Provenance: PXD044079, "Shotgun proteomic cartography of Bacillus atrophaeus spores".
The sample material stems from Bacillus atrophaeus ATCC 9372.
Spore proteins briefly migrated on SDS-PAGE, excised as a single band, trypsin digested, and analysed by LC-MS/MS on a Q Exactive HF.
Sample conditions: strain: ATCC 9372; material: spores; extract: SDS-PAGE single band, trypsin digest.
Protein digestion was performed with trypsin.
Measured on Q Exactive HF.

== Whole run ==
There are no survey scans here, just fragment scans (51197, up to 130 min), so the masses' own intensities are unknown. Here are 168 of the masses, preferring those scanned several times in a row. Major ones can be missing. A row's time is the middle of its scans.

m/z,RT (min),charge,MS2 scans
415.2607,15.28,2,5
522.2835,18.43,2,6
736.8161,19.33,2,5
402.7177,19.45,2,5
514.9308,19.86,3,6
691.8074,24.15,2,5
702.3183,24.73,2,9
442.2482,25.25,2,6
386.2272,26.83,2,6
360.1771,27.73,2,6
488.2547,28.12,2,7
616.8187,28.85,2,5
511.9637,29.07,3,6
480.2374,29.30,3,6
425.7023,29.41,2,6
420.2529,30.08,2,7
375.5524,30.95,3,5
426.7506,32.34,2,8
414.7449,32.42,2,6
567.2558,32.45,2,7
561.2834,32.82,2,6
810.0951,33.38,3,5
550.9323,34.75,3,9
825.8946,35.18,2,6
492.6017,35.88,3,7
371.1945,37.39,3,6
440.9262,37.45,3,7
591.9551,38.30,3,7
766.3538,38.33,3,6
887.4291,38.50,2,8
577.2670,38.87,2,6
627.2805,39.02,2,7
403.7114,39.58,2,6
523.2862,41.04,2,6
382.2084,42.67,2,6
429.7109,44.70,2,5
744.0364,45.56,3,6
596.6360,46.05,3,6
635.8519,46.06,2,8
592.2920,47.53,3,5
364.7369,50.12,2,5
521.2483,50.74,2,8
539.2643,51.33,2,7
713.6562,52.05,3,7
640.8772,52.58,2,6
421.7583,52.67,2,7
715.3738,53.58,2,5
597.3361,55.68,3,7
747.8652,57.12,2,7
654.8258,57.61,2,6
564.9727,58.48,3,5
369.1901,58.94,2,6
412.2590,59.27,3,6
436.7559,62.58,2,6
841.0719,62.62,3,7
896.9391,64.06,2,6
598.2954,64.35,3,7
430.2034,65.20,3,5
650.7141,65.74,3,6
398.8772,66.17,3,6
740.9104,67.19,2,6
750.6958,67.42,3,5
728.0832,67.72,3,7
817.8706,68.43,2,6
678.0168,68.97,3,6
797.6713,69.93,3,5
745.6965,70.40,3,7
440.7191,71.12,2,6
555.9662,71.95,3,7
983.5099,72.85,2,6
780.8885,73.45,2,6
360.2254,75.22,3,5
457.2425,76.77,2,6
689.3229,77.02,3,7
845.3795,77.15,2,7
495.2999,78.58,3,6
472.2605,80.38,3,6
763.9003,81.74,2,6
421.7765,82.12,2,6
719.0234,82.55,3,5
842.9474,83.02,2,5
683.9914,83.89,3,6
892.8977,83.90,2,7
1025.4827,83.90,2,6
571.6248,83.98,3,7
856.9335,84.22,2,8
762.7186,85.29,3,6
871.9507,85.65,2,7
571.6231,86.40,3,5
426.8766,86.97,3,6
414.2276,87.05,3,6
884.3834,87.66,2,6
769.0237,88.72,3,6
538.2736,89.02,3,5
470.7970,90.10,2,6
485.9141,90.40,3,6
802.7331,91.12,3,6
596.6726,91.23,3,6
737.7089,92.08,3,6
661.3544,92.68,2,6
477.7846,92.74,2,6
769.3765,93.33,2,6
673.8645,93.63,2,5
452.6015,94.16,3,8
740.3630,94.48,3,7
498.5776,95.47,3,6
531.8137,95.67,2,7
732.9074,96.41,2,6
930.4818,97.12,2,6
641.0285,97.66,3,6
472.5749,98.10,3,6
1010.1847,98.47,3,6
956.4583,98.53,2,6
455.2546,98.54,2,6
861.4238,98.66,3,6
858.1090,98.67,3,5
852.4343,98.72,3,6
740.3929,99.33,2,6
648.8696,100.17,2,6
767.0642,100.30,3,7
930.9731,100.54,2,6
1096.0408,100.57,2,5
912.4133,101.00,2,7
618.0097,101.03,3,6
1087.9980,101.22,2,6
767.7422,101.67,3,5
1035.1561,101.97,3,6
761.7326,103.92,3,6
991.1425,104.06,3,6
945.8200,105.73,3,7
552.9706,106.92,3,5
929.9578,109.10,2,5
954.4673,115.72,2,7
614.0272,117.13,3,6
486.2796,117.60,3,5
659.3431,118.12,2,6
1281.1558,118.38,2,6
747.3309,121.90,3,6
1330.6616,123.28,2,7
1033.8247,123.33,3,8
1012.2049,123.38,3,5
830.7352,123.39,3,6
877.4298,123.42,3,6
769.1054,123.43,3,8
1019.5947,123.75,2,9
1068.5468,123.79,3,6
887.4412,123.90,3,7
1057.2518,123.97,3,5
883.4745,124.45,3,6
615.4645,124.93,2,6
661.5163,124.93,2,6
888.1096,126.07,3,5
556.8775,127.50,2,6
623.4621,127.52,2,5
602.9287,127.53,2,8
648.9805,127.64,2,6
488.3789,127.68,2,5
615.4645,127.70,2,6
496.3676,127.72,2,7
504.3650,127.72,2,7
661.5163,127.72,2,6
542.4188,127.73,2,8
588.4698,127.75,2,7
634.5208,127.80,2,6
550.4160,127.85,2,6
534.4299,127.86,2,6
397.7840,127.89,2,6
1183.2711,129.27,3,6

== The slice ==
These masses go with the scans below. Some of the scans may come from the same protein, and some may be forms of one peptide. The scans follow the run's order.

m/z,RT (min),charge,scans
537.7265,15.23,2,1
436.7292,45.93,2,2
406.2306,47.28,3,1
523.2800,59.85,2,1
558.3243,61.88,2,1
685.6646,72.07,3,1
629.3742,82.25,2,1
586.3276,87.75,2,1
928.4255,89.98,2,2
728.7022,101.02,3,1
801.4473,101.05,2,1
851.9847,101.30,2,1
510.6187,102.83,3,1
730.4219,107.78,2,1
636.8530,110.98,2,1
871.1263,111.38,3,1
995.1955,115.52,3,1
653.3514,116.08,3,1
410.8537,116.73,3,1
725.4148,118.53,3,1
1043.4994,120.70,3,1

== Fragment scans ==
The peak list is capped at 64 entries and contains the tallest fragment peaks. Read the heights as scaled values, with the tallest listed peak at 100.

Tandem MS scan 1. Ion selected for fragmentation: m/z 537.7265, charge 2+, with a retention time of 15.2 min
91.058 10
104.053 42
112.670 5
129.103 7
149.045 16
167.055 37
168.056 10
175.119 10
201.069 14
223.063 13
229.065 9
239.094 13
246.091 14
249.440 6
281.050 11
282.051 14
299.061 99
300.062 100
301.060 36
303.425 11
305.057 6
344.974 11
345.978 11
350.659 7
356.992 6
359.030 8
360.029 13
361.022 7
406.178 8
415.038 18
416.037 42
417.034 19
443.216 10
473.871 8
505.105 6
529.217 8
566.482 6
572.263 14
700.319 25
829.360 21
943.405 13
Peptide call: MNEGAEHMR
Conf.: near certain, 99%
Peak annotations: 104.053 -> imm. M; 175.119 -> y1; 229.065 -> b2-NH3; 246.091 -> b2; 350.659 -> y6(2+); 406.178 -> y7-H2O(2+); 443.216 -> y3; 529.217 -> precursor-NH3(2+); 572.263 -> y4; 700.319 -> y6; 829.360 -> y7; 943.405 -> y8

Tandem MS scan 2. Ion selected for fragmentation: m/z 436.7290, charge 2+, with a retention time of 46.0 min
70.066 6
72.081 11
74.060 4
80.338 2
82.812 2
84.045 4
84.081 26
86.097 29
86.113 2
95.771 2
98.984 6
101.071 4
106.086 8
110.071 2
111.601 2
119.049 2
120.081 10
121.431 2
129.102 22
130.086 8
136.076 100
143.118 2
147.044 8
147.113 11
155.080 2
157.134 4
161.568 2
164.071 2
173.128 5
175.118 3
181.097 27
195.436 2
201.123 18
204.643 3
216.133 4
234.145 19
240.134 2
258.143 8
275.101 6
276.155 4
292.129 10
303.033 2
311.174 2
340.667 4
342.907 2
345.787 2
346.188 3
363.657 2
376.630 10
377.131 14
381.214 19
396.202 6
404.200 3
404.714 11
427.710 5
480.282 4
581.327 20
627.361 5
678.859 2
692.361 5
Peptide call: YQTVFSK
Conf.: near certain, 99%
Peak annotations: 72.081 -> imm. V; 74.060 -> imm. T; 84.045 -> imm. Q-NH3; 84.081 -> imm. K-NH3; 101.071 -> imm. Q; 120.081 -> imm. F; 129.102 -> y1-H2O; 130.086 -> y1-NH3; 136.076 -> imm. Y; 147.113 -> y1; 173.128 -> int(TV-CO); 201.123 -> int(TV); 216.133 -> y2-H2O; 234.145 -> y2; 275.101 -> b2-NH3; 292.129 -> b2; 346.188 -> y6-H2O(2+); 381.214 -> y3; 480.282 -> y4; 581.327 -> y5; 692.361 -> y6-NH3

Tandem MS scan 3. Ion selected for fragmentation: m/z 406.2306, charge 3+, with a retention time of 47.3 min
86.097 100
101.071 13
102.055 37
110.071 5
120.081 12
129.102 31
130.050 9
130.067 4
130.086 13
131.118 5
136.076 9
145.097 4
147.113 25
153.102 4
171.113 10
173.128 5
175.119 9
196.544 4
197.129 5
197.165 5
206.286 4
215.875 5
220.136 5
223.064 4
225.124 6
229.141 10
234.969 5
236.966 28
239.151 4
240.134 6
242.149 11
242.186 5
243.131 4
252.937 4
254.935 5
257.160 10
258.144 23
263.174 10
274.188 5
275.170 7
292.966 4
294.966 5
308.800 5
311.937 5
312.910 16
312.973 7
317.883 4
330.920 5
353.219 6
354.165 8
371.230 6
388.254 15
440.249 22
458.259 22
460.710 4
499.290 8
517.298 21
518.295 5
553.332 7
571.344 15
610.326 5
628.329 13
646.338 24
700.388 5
Peptide call: KLESIEELQK
Conf.: near certain, 99%
Peak annotations: 86.097 -> imm. L/I; 101.071 -> imm. Q; 102.055 -> imm. E; 129.102 -> y1-H2O; 130.086 -> y1-NH3; 147.113 -> y1; 225.124 -> int(LE-H2O); 242.149 -> int(LQ); 242.186 -> b2; 243.131 -> int(LE); 257.160 -> y2-H2O; 258.144 -> y2-NH3; 275.170 -> y2; 353.219 -> b3-H2O; 371.230 -> b3; 388.254 -> y3; 440.249 -> b4-H2O; 458.259 -> b4; 499.290 -> y4-H2O; 517.298 -> y4; 553.332 -> b5-H2O; 571.344 -> b5; 628.329 -> y5-H2O; 646.338 -> y5; 700.388 -> b6

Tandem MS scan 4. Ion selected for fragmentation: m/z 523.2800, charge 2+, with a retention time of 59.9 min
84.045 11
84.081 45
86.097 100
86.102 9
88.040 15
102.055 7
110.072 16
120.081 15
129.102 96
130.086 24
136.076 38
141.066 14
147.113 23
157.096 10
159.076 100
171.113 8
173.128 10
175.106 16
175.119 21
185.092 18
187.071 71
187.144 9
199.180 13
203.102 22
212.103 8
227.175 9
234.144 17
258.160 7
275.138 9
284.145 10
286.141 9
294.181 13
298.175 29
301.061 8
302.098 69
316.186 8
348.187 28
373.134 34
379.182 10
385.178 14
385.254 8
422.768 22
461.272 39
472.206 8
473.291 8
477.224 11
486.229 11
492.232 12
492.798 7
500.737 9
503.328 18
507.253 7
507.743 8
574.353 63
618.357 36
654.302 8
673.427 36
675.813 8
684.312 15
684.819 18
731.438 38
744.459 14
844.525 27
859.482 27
Peptide call: DADAVILNSK
Conf.: near certain, 99%
Peak annotations: 84.081 -> imm. K-NH3; 86.097 -> imm. L/I; 88.040 -> a1; 129.102 -> y1-H2O; 130.086 -> y1-NH3; 147.113 -> y1; 159.076 -> a2; 171.113 -> int(AV); 187.071 -> b2; 199.180 -> int(IL-CO); 227.175 -> int(IL); 234.144 -> y2; 286.141 -> int(DAV); 302.098 -> b3; 348.187 -> y3; 373.134 -> b4; 461.272 -> y4; 472.206 -> b5; 574.353 -> y5; 673.427 -> y6; 744.459 -> y7; 859.482 -> y8
Likely interfering peptide: TTLLDSIRK, charge 2, m/z 523.81; its peaks: 203.102 -> b2; 316.186 -> b3; 503.328 -> y4; 618.357 -> y5; 731.438 -> y6; 844.525 -> y7

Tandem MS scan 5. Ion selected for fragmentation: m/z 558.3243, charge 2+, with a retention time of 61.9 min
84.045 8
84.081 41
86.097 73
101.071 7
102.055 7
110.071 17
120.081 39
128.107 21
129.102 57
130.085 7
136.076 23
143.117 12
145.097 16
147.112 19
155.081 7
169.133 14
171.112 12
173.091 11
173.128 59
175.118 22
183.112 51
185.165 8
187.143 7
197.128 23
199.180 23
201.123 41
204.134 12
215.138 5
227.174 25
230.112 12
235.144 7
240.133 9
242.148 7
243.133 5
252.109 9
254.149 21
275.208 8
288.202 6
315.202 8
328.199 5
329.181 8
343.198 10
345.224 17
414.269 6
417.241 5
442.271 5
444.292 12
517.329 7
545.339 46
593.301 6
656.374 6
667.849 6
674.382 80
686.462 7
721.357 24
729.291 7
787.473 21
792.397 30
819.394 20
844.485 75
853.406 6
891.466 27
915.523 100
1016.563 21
Peptide call: VTAGLETVAVR
Conf.: near certain, 99%
Peak annotations: 84.045 -> imm. E-H2O; 86.097 -> imm. L/I; 102.055 -> imm. E; 143.117 -> int(GL-CO); 145.097 -> int(TA-CO); 155.081 -> int(TA-H2O); 171.112 -> int(GL); 173.091 -> int(TA); 173.128 -> a2; 175.118 -> y1; 183.112 -> b2-H2O; 201.123 -> b2; 215.138 -> int(LE-CO); 230.112 -> int(TAG); 242.148 -> int(AGL); 243.133 -> int(LE); 254.149 -> b3-H2O; 328.199 -> y3-NH3; 329.181 -> b4; 343.198 -> int(TAGL); 345.224 -> y3; 444.292 -> y4; 545.339 -> y5; 656.374 -> y6-H2O; 674.382 -> y6; 787.473 -> y7; 844.485 -> y8; 915.523 -> y9; 1016.563 -> y10
Likely interfering peptide: LIVAGASAYPR, charge 2, m/z 559.32; its peaks: 227.174 -> b2; 593.301 -> y5; 721.357 -> y7; 792.397 -> y8; 891.466 -> y9

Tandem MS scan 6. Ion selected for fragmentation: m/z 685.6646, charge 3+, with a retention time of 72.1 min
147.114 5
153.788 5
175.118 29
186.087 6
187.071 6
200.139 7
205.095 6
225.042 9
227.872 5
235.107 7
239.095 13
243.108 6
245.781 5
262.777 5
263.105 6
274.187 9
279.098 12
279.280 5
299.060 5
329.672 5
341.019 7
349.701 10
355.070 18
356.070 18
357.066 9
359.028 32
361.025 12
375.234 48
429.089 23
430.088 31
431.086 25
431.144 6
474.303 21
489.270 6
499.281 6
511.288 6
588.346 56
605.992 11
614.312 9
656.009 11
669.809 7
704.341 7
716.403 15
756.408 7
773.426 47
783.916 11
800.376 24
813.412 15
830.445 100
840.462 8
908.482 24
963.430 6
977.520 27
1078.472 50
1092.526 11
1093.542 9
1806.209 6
Peptide call: AKGLEDGEYDFGGQNVTVR
Conf.: near certain, 99%
Peak annotations: 175.118 -> y1; 186.087 -> int(GQ); 187.071 -> int(GE); 200.139 -> b2; 205.095 -> int(FG); 243.108 -> int(QN); 274.187 -> y2; 279.098 -> int(YD); 349.701 -> y6-H2O(2+); 375.234 -> y3; 474.303 -> y4; 499.281 -> b5; 588.346 -> y5; 614.312 -> b6; 716.403 -> y6; 756.408 -> y7-NH3; 773.426 -> y7; 800.376 -> b8; 813.412 -> y8-NH3; 830.445 -> y8; 963.430 -> b9; 977.520 -> y9; 1078.472 -> b10; 1092.526 -> y10

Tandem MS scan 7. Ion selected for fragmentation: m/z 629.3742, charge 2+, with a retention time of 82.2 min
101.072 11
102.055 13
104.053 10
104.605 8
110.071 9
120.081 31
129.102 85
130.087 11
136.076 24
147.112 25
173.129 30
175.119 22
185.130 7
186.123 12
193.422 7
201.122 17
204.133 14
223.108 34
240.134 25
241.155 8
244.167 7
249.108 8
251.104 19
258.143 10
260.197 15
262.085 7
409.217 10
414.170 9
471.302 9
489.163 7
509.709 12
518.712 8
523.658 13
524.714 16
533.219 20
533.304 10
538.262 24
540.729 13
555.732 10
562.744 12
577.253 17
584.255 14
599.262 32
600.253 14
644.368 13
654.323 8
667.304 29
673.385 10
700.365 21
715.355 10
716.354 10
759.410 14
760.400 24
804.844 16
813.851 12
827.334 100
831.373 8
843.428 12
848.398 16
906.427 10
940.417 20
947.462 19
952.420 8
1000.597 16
Peptide call: EKLTINELLGK
Conf.: likely, 75%
Close rivals: other (long shot, 25%)
Peak annotations: 102.055 -> a1; 129.102 -> y1-H2O; 130.087 -> y1-NH3; 147.112 -> y1; 186.123 -> y2-H2O; 204.133 -> y2; 240.134 -> b2-H2O; 258.143 -> b2; 673.385 -> y6; 1000.597 -> y9
Likely interfering peptide: LKEMMTNVIC(+57.02)EESFR, charge 3, m/z 629.63; its peaks: 175.119 -> y1; 409.217 -> y3; 538.262 -> y4; 667.304 -> y5; 827.334 -> y6; 848.398 -> b7; 940.417 -> y7; 947.462 -> b8

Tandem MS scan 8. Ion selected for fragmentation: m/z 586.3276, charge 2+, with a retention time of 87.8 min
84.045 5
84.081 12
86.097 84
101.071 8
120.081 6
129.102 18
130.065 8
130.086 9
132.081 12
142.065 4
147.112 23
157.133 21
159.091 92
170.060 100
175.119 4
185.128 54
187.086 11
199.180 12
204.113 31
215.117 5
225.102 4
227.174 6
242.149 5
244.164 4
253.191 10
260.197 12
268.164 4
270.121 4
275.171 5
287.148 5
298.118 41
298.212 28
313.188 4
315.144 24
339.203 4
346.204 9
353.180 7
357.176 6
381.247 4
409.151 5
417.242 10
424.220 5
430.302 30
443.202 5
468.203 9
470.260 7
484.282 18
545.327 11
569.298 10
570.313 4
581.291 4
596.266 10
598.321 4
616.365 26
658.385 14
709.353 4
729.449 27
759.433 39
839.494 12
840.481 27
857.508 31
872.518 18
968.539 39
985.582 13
Peptide call: WQQLADGLIK
Conf.: near certain, 99%
Peak annotations: 84.045 -> imm. Q-NH3; 84.081 -> imm. K-NH3; 86.097 -> imm. L/I; 101.071 -> imm. Q; 129.102 -> y1-H2O; 130.086 -> y1-NH3; 147.112 -> y1; 159.091 -> imm. W; 199.180 -> int(LI-CO); 227.174 -> int(LI); 242.149 -> int(QL); 260.197 -> y2; 287.148 -> a2; 298.118 -> b2-NH3; 313.188 -> int(QLA); 315.144 -> b2; 357.176 -> int(LADG); 430.302 -> y4; 443.202 -> b3; 484.282 -> y9-H2O(2+); 545.327 -> y5; 616.365 -> y6; 729.449 -> y7; 839.494 -> y8-H2O; 840.481 -> y8-NH3; 857.508 -> y8; 968.539 -> y9-NH3
Likely interfering peptide: IALLTAGLAAQK, charge 2, m/z 585.37; its peaks: 185.128 -> b2; 275.171 -> y2; 298.212 -> b3; 417.242 -> y4; 658.385 -> y7; 759.433 -> y8; 872.518 -> y9

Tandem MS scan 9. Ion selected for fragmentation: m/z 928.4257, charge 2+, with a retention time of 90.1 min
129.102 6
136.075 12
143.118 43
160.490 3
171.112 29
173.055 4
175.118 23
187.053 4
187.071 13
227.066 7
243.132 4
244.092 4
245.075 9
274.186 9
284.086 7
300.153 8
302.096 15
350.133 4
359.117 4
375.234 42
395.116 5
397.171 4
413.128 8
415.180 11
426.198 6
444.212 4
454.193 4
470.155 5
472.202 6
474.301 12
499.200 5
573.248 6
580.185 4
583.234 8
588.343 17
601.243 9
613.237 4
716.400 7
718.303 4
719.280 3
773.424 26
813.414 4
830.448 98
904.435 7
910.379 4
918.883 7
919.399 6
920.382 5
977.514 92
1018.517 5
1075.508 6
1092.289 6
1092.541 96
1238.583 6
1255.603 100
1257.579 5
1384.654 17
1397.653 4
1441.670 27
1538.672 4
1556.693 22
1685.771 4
Compared with scan 6, this peptide measures about 199.14 Da lighter. The peaks in common include scan 6's y3, y4, y5, y6, y7, y8, y9 and y10. Shifted by that mass: scan 6's b5 to 300.153 (b3 here), b6 to 415.180 (b4 here), b8 to 601.243 (b6 here).
Peptide call: GLEDGEYDFGGQNVTVR
Conf.: near certain, 99%
Peak annotations: 136.075 -> imm. Y; 143.118 -> a2; 171.112 -> b2; 173.055 -> int(DG); 175.118 -> y1; 187.071 -> int(GE); 227.066 -> int(ED-H2O); 243.132 -> int(LE); 245.075 -> int(ED); 274.186 -> y2; 284.086 -> int(EDG-H2O); 300.153 -> b3; 302.096 -> int(EDG); 350.133 -> int(GEY); 375.234 -> y3; 397.171 -> b4-H2O; 415.180 -> b4; 454.193 -> b5-H2O; 472.202 -> b5; 474.301 -> y4; 573.248 -> a6; 583.234 -> b6-H2O; 588.343 -> y5; 601.243 -> b6; 716.400 -> y6; 773.424 -> y7; 813.414 -> y8-NH3; 830.448 -> y8; 977.514 -> y9; 1075.508 -> y10-NH3; 1092.541 -> y10; 1238.583 -> y11-NH3; 1255.603 -> y11; 1384.654 -> y12; 1441.670 -> y13; 1538.672 -> y14-H2O; 1556.693 -> y14

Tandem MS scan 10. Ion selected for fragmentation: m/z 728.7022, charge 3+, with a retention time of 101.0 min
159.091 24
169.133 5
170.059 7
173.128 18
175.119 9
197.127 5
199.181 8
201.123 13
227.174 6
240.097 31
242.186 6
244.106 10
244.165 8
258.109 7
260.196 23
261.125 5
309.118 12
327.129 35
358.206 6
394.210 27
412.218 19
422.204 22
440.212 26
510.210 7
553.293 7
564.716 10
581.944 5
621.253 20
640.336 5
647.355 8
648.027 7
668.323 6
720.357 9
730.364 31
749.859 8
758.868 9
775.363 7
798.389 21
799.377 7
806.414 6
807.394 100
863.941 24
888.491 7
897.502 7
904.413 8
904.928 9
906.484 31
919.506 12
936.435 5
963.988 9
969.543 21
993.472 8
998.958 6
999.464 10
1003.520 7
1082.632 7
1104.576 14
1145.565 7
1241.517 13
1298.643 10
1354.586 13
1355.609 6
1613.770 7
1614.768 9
Peptide call: EQSIIPSMGHTDADSELLLK
Conf.: very likely, 90%
Peak annotations: 173.128 -> int(SI-CO); 199.181 -> int(II-CO); 201.123 -> int(SI); 227.174 -> int(II); 240.097 -> b2-H2O; 242.186 -> y2-H2O; 258.109 -> b2; 260.196 -> y2; 327.129 -> b3-H2O; 440.212 -> b4-H2O; 510.210 -> int(PSMGH); 553.293 -> b5-H2O; 749.859 -> y14-H2O(2+); 758.868 -> y14(2+); 798.389 -> y15-H2O(2+); 807.394 -> y15(2+); 863.941 -> y16(2+); 888.491 -> y8; 963.988 -> y18(2+); 1003.520 -> y9; 1104.576 -> y10; 1298.643 -> y12; 1613.770 -> y15; 1614.768 -> y15 M+1

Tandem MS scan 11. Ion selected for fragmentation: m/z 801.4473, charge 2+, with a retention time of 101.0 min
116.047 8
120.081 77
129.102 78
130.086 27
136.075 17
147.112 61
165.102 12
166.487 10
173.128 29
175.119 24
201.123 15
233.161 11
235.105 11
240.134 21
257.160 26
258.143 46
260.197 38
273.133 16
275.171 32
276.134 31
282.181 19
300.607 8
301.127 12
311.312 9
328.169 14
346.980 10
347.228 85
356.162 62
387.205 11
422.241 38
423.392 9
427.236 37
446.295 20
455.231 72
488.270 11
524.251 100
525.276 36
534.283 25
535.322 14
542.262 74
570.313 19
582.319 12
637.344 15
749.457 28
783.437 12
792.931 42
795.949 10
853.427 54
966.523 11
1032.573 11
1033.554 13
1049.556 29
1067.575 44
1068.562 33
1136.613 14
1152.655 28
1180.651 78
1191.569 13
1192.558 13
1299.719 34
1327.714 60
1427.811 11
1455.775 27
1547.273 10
Peptide call: NWIRPADLTLFQK
Conf.: near certain, 99%
Peak annotations: 120.081 -> imm. F; 129.102 -> y1-H2O; 130.086 -> y1-NH3; 147.112 -> y1; 257.160 -> y2-H2O; 258.143 -> y2-NH3; 273.133 -> a2; 275.171 -> y2; 276.134 -> int(FQ); 301.127 -> b2; 422.241 -> y3; 525.276 -> b9-H2O(2+); 534.283 -> b9(2+); 535.322 -> y4; 570.313 -> b4; 582.319 -> b10-NH3(2+); 749.457 -> y6; 792.931 -> precursor-NH3(2+); 853.427 -> b7; 966.523 -> b8; 1032.573 -> y9; 1049.556 -> b9-H2O; 1067.575 -> b9; 1152.655 -> a10; 1180.651 -> b10; 1299.719 -> a11; 1327.714 -> b11; 1455.775 -> b12

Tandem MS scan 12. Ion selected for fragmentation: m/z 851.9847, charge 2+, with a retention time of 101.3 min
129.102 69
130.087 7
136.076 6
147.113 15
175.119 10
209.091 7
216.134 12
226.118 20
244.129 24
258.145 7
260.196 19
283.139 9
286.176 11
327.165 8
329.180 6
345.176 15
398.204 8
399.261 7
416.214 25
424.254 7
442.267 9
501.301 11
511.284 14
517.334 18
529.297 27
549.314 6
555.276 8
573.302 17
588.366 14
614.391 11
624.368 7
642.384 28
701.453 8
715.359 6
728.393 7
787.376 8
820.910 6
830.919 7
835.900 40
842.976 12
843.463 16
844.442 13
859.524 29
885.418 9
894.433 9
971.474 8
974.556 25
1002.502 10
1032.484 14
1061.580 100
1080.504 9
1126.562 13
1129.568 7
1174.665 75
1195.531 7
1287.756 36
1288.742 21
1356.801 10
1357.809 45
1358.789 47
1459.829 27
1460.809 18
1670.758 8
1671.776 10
Peptide call: DKTALLSDGTLAGSILK
Conf.: near certain, 99%
Peak annotations: 129.102 -> y1-H2O; 130.087 -> y1-NH3; 147.113 -> y1; 216.134 -> a2; 226.118 -> b2-H2O; 244.129 -> b2; 258.145 -> int(GSI); 260.196 -> y2; 286.176 -> int(TAL); 327.165 -> b3-H2O; 329.180 -> int(LAGS); 345.176 -> b3; 398.204 -> b4-H2O; 399.261 -> int(TALL); 416.214 -> b4; 501.301 -> a5; 511.284 -> b5-H2O; 517.334 -> y5; 529.297 -> b5; 588.366 -> y6; 614.391 -> a6; 624.368 -> b6-H2O; 642.384 -> b6; 701.453 -> y7; 842.976 -> precursor-H2O(2+); 843.463 -> precursor-NH3(2+); 844.442 -> b8; 859.524 -> y9; 974.556 -> y10; 1002.502 -> b10; 1061.580 -> y11; 1174.665 -> y12; 1287.756 -> y13; 1358.789 -> y14; 1459.829 -> y15

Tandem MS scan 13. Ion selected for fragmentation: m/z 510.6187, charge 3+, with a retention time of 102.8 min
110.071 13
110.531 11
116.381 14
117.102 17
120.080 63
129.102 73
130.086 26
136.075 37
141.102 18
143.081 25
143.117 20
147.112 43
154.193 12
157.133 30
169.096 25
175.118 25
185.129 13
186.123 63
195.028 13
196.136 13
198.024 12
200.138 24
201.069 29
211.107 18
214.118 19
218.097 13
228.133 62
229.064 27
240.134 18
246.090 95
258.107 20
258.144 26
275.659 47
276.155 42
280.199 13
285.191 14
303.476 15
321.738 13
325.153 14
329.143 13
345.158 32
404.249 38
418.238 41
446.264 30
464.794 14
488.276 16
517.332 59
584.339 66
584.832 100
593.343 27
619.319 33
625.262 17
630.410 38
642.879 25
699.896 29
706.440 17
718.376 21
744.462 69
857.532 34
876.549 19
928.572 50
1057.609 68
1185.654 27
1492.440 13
Peptide call: MNVQEALNLLKEK
Conf.: near certain, 99%
Peak annotations: 129.102 -> y1-H2O; 130.086 -> y1-NH3; 147.112 -> y1; 157.133 -> int(AL-CO); 185.129 -> int(AL); 186.123 -> int(NV-CO); 200.138 -> int(VQ-CO); 214.118 -> int(NV); 218.097 -> a2; 228.133 -> int(VQ); 229.064 -> b2-NH3; 246.090 -> b2; 258.107 -> int(QE); 258.144 -> y2-H2O; 276.155 -> y2; 329.143 -> int(QEA); 345.158 -> b3; 404.249 -> y3; 464.794 -> y8(2+); 517.332 -> y4; 584.339 -> y10-H2O(2+); 584.832 -> y10-NH3(2+); 593.343 -> y10(2+); 630.410 -> y5; 642.879 -> y11(2+); 699.896 -> y12(2+); 744.462 -> y6; 857.532 -> y7; 928.572 -> y8; 1057.609 -> y9

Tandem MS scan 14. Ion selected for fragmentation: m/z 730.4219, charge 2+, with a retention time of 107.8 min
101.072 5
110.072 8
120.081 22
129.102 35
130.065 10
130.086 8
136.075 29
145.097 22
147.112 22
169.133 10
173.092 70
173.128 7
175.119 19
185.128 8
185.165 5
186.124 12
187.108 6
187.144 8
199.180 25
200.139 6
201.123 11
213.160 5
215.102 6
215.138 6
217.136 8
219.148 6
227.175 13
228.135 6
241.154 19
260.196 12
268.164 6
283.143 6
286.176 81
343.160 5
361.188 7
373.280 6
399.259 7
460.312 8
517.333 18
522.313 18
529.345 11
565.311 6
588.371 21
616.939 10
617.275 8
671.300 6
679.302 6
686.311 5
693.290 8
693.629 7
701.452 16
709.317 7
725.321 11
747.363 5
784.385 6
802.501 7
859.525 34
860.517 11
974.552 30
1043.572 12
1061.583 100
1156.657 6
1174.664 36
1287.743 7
Relative to scan 12, the neutral mass is about 243.13 Da lighter. The peaks in common include scan 12's y5, y6, y7, y9, y10, y11, y12 and y13. Moved by the same mass: scan 12's b4 to 173.092 (b2 here), b5 to 286.176 (b3 here), b6 to 399.259 (b4 here).
Peptide call: TALLSDGTLAGSILK
Conf.: near certain, 99%
Peak annotations: 129.102 -> y1-H2O; 130.086 -> y1-NH3; 145.097 -> a2; 147.112 -> y1; 173.092 -> b2; 173.128 -> int(LS-CO); 185.128 -> int(AL); 187.144 -> int(TL-CO); 199.180 -> int(LL-CO); 201.123 -> int(LS); 215.138 -> int(TL); 227.175 -> int(LL); 260.196 -> y2; 268.164 -> b3-H2O; 286.176 -> b3; 373.280 -> y3; 399.259 -> b4; 460.312 -> y4; 517.333 -> y5; 588.371 -> y6; 701.452 -> y7; 802.501 -> y8; 859.525 -> y9; 974.552 -> y10; 1043.572 -> y11-H2O; 1061.583 -> y11; 1156.657 -> y12-H2O; 1174.664 -> y12; 1287.743 -> y13

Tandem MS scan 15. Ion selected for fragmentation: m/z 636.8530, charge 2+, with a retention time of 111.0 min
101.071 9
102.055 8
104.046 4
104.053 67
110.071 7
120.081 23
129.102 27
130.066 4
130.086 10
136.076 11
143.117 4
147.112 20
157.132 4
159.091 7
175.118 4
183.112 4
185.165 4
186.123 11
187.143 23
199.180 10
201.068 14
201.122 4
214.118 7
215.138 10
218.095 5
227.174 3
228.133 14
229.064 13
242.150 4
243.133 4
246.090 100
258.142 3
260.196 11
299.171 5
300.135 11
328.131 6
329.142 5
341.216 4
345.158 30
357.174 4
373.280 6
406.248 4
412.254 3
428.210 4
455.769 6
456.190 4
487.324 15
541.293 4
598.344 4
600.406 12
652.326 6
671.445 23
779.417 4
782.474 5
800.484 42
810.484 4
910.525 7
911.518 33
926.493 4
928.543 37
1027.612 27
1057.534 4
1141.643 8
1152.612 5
Against scan 13, the neutral mass is about 257.14 Da lighter. Recurring here: that scan's b2, b3 and y1. Moved by the same mass: scan 13's y4 to 260.196 (y2 here), y6 to 487.324 (y4 here), y8 to 671.445 (y6 here), y9 to 800.484 (y7 here).
Peptide call: MNVQEALNLLK
Conf.: near certain, 99%
Peak annotations: 101.071 -> imm. Q; 102.055 -> imm. E; 104.053 -> imm. M; 129.102 -> y1-H2O; 130.086 -> y1-NH3; 147.112 -> y1; 186.123 -> int(NV-CO); 199.180 -> int(LL-CO); 214.118 -> int(NV); 218.095 -> a2; 227.174 -> int(LL); 228.133 -> int(VQ); 229.064 -> b2-NH3; 246.090 -> b2; 260.196 -> y2; 299.171 -> int(ALN); 328.131 -> b3-NH3; 329.142 -> int(QEA); 341.216 -> int(LNL); 345.158 -> b3; 357.174 -> int(VQE); 373.280 -> y3; 412.254 -> int(ALNL); 428.210 -> int(VQEA); 455.769 -> y8-H2O(2+); 456.190 -> b4-NH3; 487.324 -> y4; 600.406 -> y5; 671.445 -> y6; 782.474 -> y7-H2O; 800.484 -> y7; 910.525 -> y8-H2O; 911.518 -> y8-NH3; 928.543 -> y8; 1027.612 -> y9; 1141.643 -> y10

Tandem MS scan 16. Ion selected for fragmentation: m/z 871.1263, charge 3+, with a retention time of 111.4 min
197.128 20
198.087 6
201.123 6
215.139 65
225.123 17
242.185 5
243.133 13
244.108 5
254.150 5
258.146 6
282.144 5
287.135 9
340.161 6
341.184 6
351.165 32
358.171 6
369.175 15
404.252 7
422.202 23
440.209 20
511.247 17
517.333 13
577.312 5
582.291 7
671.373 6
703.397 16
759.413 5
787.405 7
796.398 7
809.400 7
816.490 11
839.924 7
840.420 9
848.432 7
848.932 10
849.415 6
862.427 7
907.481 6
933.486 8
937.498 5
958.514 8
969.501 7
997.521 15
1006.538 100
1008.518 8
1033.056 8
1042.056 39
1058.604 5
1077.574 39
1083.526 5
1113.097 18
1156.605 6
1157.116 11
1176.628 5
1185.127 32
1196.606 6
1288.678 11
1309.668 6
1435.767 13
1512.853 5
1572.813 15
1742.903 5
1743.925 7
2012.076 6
Peptide call: EIGSAAAPTAGLHFTEEILGELKEK
Conf.: near certain, 99%
Peak annotations: 215.139 -> a2; 225.123 -> b2-H2O; 242.185 -> int(LK); 243.133 -> b2; 258.146 -> y2-H2O; 282.144 -> b3-H2O; 287.135 -> int(GSAA); 341.184 -> int(AAPT); 369.175 -> b4-H2O; 404.252 -> y3; 440.209 -> b5-H2O; 511.247 -> b6-H2O; 517.333 -> y4; 577.312 -> int(PTAGLH); 582.291 -> b7-H2O; 703.397 -> y6; 816.490 -> y7; 907.481 -> y16(2+); 997.521 -> y18-H2O(2+); 1006.538 -> y18(2+); 1033.056 -> y19-H2O(2+); 1042.056 -> y19(2+); 1058.604 -> y9; 1077.574 -> y20(2+); 1113.097 -> y21(2+); 1156.605 -> y22(2+); 1157.116 -> y22(2+) M+1; 1176.628 -> y23-NH3(2+); 1185.127 -> y23(2+); 1288.678 -> y11; 1435.767 -> y12; 1572.813 -> y13; 1742.903 -> y15; 2012.076 -> y18

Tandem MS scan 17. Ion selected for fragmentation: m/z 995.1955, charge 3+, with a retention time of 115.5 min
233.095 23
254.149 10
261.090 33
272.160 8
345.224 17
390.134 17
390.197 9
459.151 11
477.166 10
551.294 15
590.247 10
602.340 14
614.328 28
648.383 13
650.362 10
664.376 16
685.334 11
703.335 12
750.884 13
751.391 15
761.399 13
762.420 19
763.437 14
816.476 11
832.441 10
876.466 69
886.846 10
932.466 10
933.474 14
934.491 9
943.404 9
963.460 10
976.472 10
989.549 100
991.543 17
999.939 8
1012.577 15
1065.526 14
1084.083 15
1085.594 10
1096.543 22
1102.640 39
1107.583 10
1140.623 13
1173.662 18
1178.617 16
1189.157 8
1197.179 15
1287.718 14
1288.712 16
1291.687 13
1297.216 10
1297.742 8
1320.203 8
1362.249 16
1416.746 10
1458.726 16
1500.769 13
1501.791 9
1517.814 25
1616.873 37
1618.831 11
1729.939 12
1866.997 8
Peptide call: MEESLLISNVHIVTENAIINNGFVGIR via the M+1 peak
Conf.: near certain, 99%
Peak annotations: 233.095 -> a2; 261.090 -> b2; 345.224 -> y3; 390.134 -> b3; 459.151 -> b4-H2O; 477.166 -> b4; 590.247 -> b5; 648.383 -> y6; 685.334 -> b6-H2O; 703.335 -> b6; 750.884 -> y14-NH3(2+); 751.391 -> y14-NH3(2+) M+1; 762.420 -> y7; 876.466 -> y8; 932.466 -> b17-NH3(2+); 989.549 -> y9; 1084.083 -> y20(2+); 1085.594 -> y10-NH3; 1102.640 -> y10; 1140.623 -> y21(2+); 1173.662 -> y11; 1197.179 -> y22(2+); 1287.718 -> y12; 1288.712 -> y24-NH3(2+); 1297.216 -> y24(2+); 1416.746 -> y13; 1500.769 -> y14-NH3; 1517.814 -> y14; 1616.873 -> y15; 1729.939 -> y16; 1866.997 -> y17

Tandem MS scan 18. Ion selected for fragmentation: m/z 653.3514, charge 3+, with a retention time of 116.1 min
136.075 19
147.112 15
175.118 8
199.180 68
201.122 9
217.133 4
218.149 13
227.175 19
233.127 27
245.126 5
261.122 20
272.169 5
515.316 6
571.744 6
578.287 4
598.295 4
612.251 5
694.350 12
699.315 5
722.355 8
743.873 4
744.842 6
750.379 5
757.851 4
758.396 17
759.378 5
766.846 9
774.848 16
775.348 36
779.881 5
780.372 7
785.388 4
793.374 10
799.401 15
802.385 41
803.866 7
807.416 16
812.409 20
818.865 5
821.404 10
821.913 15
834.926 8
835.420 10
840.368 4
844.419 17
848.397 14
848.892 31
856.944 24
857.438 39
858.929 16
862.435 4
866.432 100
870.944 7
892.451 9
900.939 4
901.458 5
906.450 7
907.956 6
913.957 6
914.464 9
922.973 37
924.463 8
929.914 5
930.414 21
Peptide call: unidentified

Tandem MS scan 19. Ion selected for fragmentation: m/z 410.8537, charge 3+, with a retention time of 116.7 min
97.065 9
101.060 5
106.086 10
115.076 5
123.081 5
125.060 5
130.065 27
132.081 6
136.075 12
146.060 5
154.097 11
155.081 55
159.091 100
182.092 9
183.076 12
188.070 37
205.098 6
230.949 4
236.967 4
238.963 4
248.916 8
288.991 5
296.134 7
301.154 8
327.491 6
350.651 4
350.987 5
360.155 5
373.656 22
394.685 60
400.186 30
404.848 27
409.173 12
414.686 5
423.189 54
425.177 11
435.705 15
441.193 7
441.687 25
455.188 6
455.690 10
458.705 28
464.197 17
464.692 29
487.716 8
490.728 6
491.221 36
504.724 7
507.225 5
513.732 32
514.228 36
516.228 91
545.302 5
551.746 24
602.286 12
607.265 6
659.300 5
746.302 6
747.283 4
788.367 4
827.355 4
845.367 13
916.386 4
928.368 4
Peptide call: MNEGAEHMRR
Conf.: toss-up, 60%
Close rivals: other (toss-up, 40%)
Peak annotations: 404.848 -> precursor-H2O(3+)

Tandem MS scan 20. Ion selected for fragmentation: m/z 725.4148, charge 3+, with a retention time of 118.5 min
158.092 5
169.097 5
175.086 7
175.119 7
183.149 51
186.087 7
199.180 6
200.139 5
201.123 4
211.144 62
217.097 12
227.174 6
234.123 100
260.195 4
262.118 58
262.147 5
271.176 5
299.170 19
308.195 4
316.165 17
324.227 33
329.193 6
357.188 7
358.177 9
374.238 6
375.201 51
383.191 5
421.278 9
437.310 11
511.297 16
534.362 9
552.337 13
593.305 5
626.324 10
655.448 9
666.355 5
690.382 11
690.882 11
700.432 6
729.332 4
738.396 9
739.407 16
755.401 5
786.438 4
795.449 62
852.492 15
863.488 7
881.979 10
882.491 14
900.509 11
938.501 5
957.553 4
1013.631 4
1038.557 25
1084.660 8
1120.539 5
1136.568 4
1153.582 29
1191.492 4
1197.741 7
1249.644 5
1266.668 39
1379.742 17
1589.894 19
Peptide call: NFIPIPLILDGEILDHNLK
Conf.: near certain, 99%
Peak annotations: 183.149 -> int(IP-CO); 199.180 -> int(LI-CO); 211.144 -> int(IP); 227.174 -> int(LI); 234.123 -> a2; 260.195 -> y2; 262.118 -> b2; 308.195 -> int(PIP); 324.227 -> int(IPI); 357.188 -> b3-H2O; 358.177 -> b3-NH3; 374.238 -> y3; 375.201 -> b3; 421.278 -> int(IPIP); 437.310 -> int(IPLI); 511.297 -> y4; 534.362 -> int(PIPLI); 552.337 -> int(PLILD); 626.324 -> y5; 690.382 -> y12(2+); 690.882 -> y12(2+) M+1; 739.407 -> y6; 786.438 -> y14-H2O(2+); 795.449 -> y14(2+); 852.492 -> y7; 900.509 -> y16(2+); 1038.557 -> y9; 1136.568 -> y10-NH3; 1153.582 -> y10; 1249.644 -> y11-NH3; 1266.668 -> y11; 1379.742 -> y12; 1589.894 -> y14

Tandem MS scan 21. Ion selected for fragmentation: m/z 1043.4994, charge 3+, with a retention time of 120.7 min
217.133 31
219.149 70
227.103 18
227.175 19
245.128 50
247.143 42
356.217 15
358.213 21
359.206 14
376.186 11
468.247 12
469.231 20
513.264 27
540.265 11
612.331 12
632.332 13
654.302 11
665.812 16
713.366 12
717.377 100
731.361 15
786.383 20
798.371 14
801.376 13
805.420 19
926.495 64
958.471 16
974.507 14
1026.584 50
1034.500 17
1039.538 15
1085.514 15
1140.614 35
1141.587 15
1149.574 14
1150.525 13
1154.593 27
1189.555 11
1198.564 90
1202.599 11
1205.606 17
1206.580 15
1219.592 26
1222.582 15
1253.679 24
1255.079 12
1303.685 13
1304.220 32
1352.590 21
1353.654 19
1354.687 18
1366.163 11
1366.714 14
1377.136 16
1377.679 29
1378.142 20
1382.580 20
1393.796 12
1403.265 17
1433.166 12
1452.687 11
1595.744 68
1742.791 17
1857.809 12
Peptide call: FVEPFLPELEANFPEFTYYYVDRDK
Conf.: very likely, 90%
Peak annotations: 219.149 -> a2; 247.143 -> b2; 358.213 -> int(PFL); 376.186 -> b3; 469.231 -> int(PELE); 540.265 -> int(PELEA); 632.332 -> y5; 798.371 -> y12(2+); 958.471 -> y7; 1085.514 -> y17(2+); 1189.555 -> y19-H2O(2+); 1198.564 -> y19(2+); 1222.582 -> y9; 1255.079 -> y20(2+); 1352.590 -> y10-NH3; 1377.136 -> y22(2+); 1433.166 -> y23-NH3(2+); 1595.744 -> y12; 1742.791 -> y13
Likely interfering peptide: VAAEAAVTGDYQTALLAMTINPLVPSDTVAK, charge 3, m/z 1044.22; its peaks: 513.264 -> b6; 612.331 -> b7; 717.377 -> y7; 1026.584 -> y10

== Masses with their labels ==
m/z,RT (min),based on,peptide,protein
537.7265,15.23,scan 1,MNEGAEHMR,N-acetylglucosamine-6-phosphate deacetylase (A0ABM5M1L3)
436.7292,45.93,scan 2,YQTVFSK,queA
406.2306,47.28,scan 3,KLESIEELQK,Thiol-disulfide oxidoreductase with thioredoxin domain (A0ABN3ZCP0)
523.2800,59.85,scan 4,DADAVILNSK,N-acetylglucosamine-6-phosphate deacetylase (A0ABM5M1L3)
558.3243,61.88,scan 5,VTAGLETVAVR,Threonylcarbamoyl-AMP synthase (A0ABM5M256)
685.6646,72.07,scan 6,AKGLEDGEYDFGGQNVTVR,N-acetylglucosamine-6-phosphate deacetylase (A0ABM5M1L3)
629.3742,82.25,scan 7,EKLTINELLGK (uncertain),"DUF421 domain-containing protein (A0ABM5LVA9), if the peptide is right"
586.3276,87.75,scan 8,WQQLADGLIK,N-acetylglucosamine-6-phosphate deacetylase (A0ABM5M1L3)
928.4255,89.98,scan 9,GLEDGEYDFGGQNVTVR,N-acetylglucosamine-6-phosphate deacetylase (A0ABM5M1L3)
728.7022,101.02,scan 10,EQSIIPSMGHTDADSELLLK,N-acetylglucosamine-6-phosphate deacetylase (A0ABM5M1L3)
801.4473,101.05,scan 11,NWIRPADLTLFQK,N-acetylglucosamine-6-phosphate deacetylase (A0ABM5M1L3)
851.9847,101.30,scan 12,DKTALLSDGTLAGSILK,N-acetylglucosamine-6-phosphate deacetylase (A0ABM5M1L3)
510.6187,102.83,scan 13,MNVQEALNLLKEK,Transcriptional regulator (Fur family) protein (A0ABM5LYT6)
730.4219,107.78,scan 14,TALLSDGTLAGSILK,N-acetylglucosamine-6-phosphate deacetylase (A0ABM5M1L3)
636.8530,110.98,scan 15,MNVQEALNLLK,Transcriptional regulator (Fur family) protein (A0ABM5LYT6)
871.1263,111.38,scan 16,EIGSAAAPTAGLHFTEEILGELKEK,queA
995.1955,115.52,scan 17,MEESLLISNVHIVTENAIINNGFVGIR via the M+1 peak,N-acetylglucosamine-6-phosphate deacetylase (A0ABM5M1L3)
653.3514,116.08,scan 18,no label,-
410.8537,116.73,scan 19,MNEGAEHMRR (uncertain),"N-acetylglucosamine-6-phosphate deacetylase (A0ABM5M1L3), if the peptide is right"
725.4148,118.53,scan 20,NFIPIPLILDGEILDHNLK,DUF421 domain-containing protein (A0ABM5LVA9)
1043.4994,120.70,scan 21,FVEPFLPELEANFPEFTYYYVDRDK,Thiol-disulfide oxidoreductase with thioredoxin domain (A0ABN3ZCP0)

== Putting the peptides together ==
- Scans 1, 4, 6, 8, 9, 10, 11, 12, 14 and 17: 10 peptides of N-acetylglucosamine-6-phosphate deacetylase (BATR1942_15410, A0ABM5M1L3). These scans cover residues 1-27, 151-173, 193-212, 285-329 and 365-374 of its 395 residues. Scan 19 may belong here too.
- Scans 2 and 16: 2 peptides of S-adenosylmethionine:tRNA ribosyltransferase-isomerase (queA, A0ABM5LZB6). These scans cover residues 164-195 of its 342 residues.
- Scans 3 and 21: 2 peptides of Thiol-disulfide oxidoreductase with thioredoxin domain (BATR1942_12725, A0ABN3ZCP0). These scans cover residues 3-12 and 33-57 of its 106 residues.
- Scans 13 and 15: 2 peptides of Transcriptional regulator (Fur family) protein (BATR1942_10860, A0ABM5LYT6). These scans cover residues 1-13 of its 145 residues.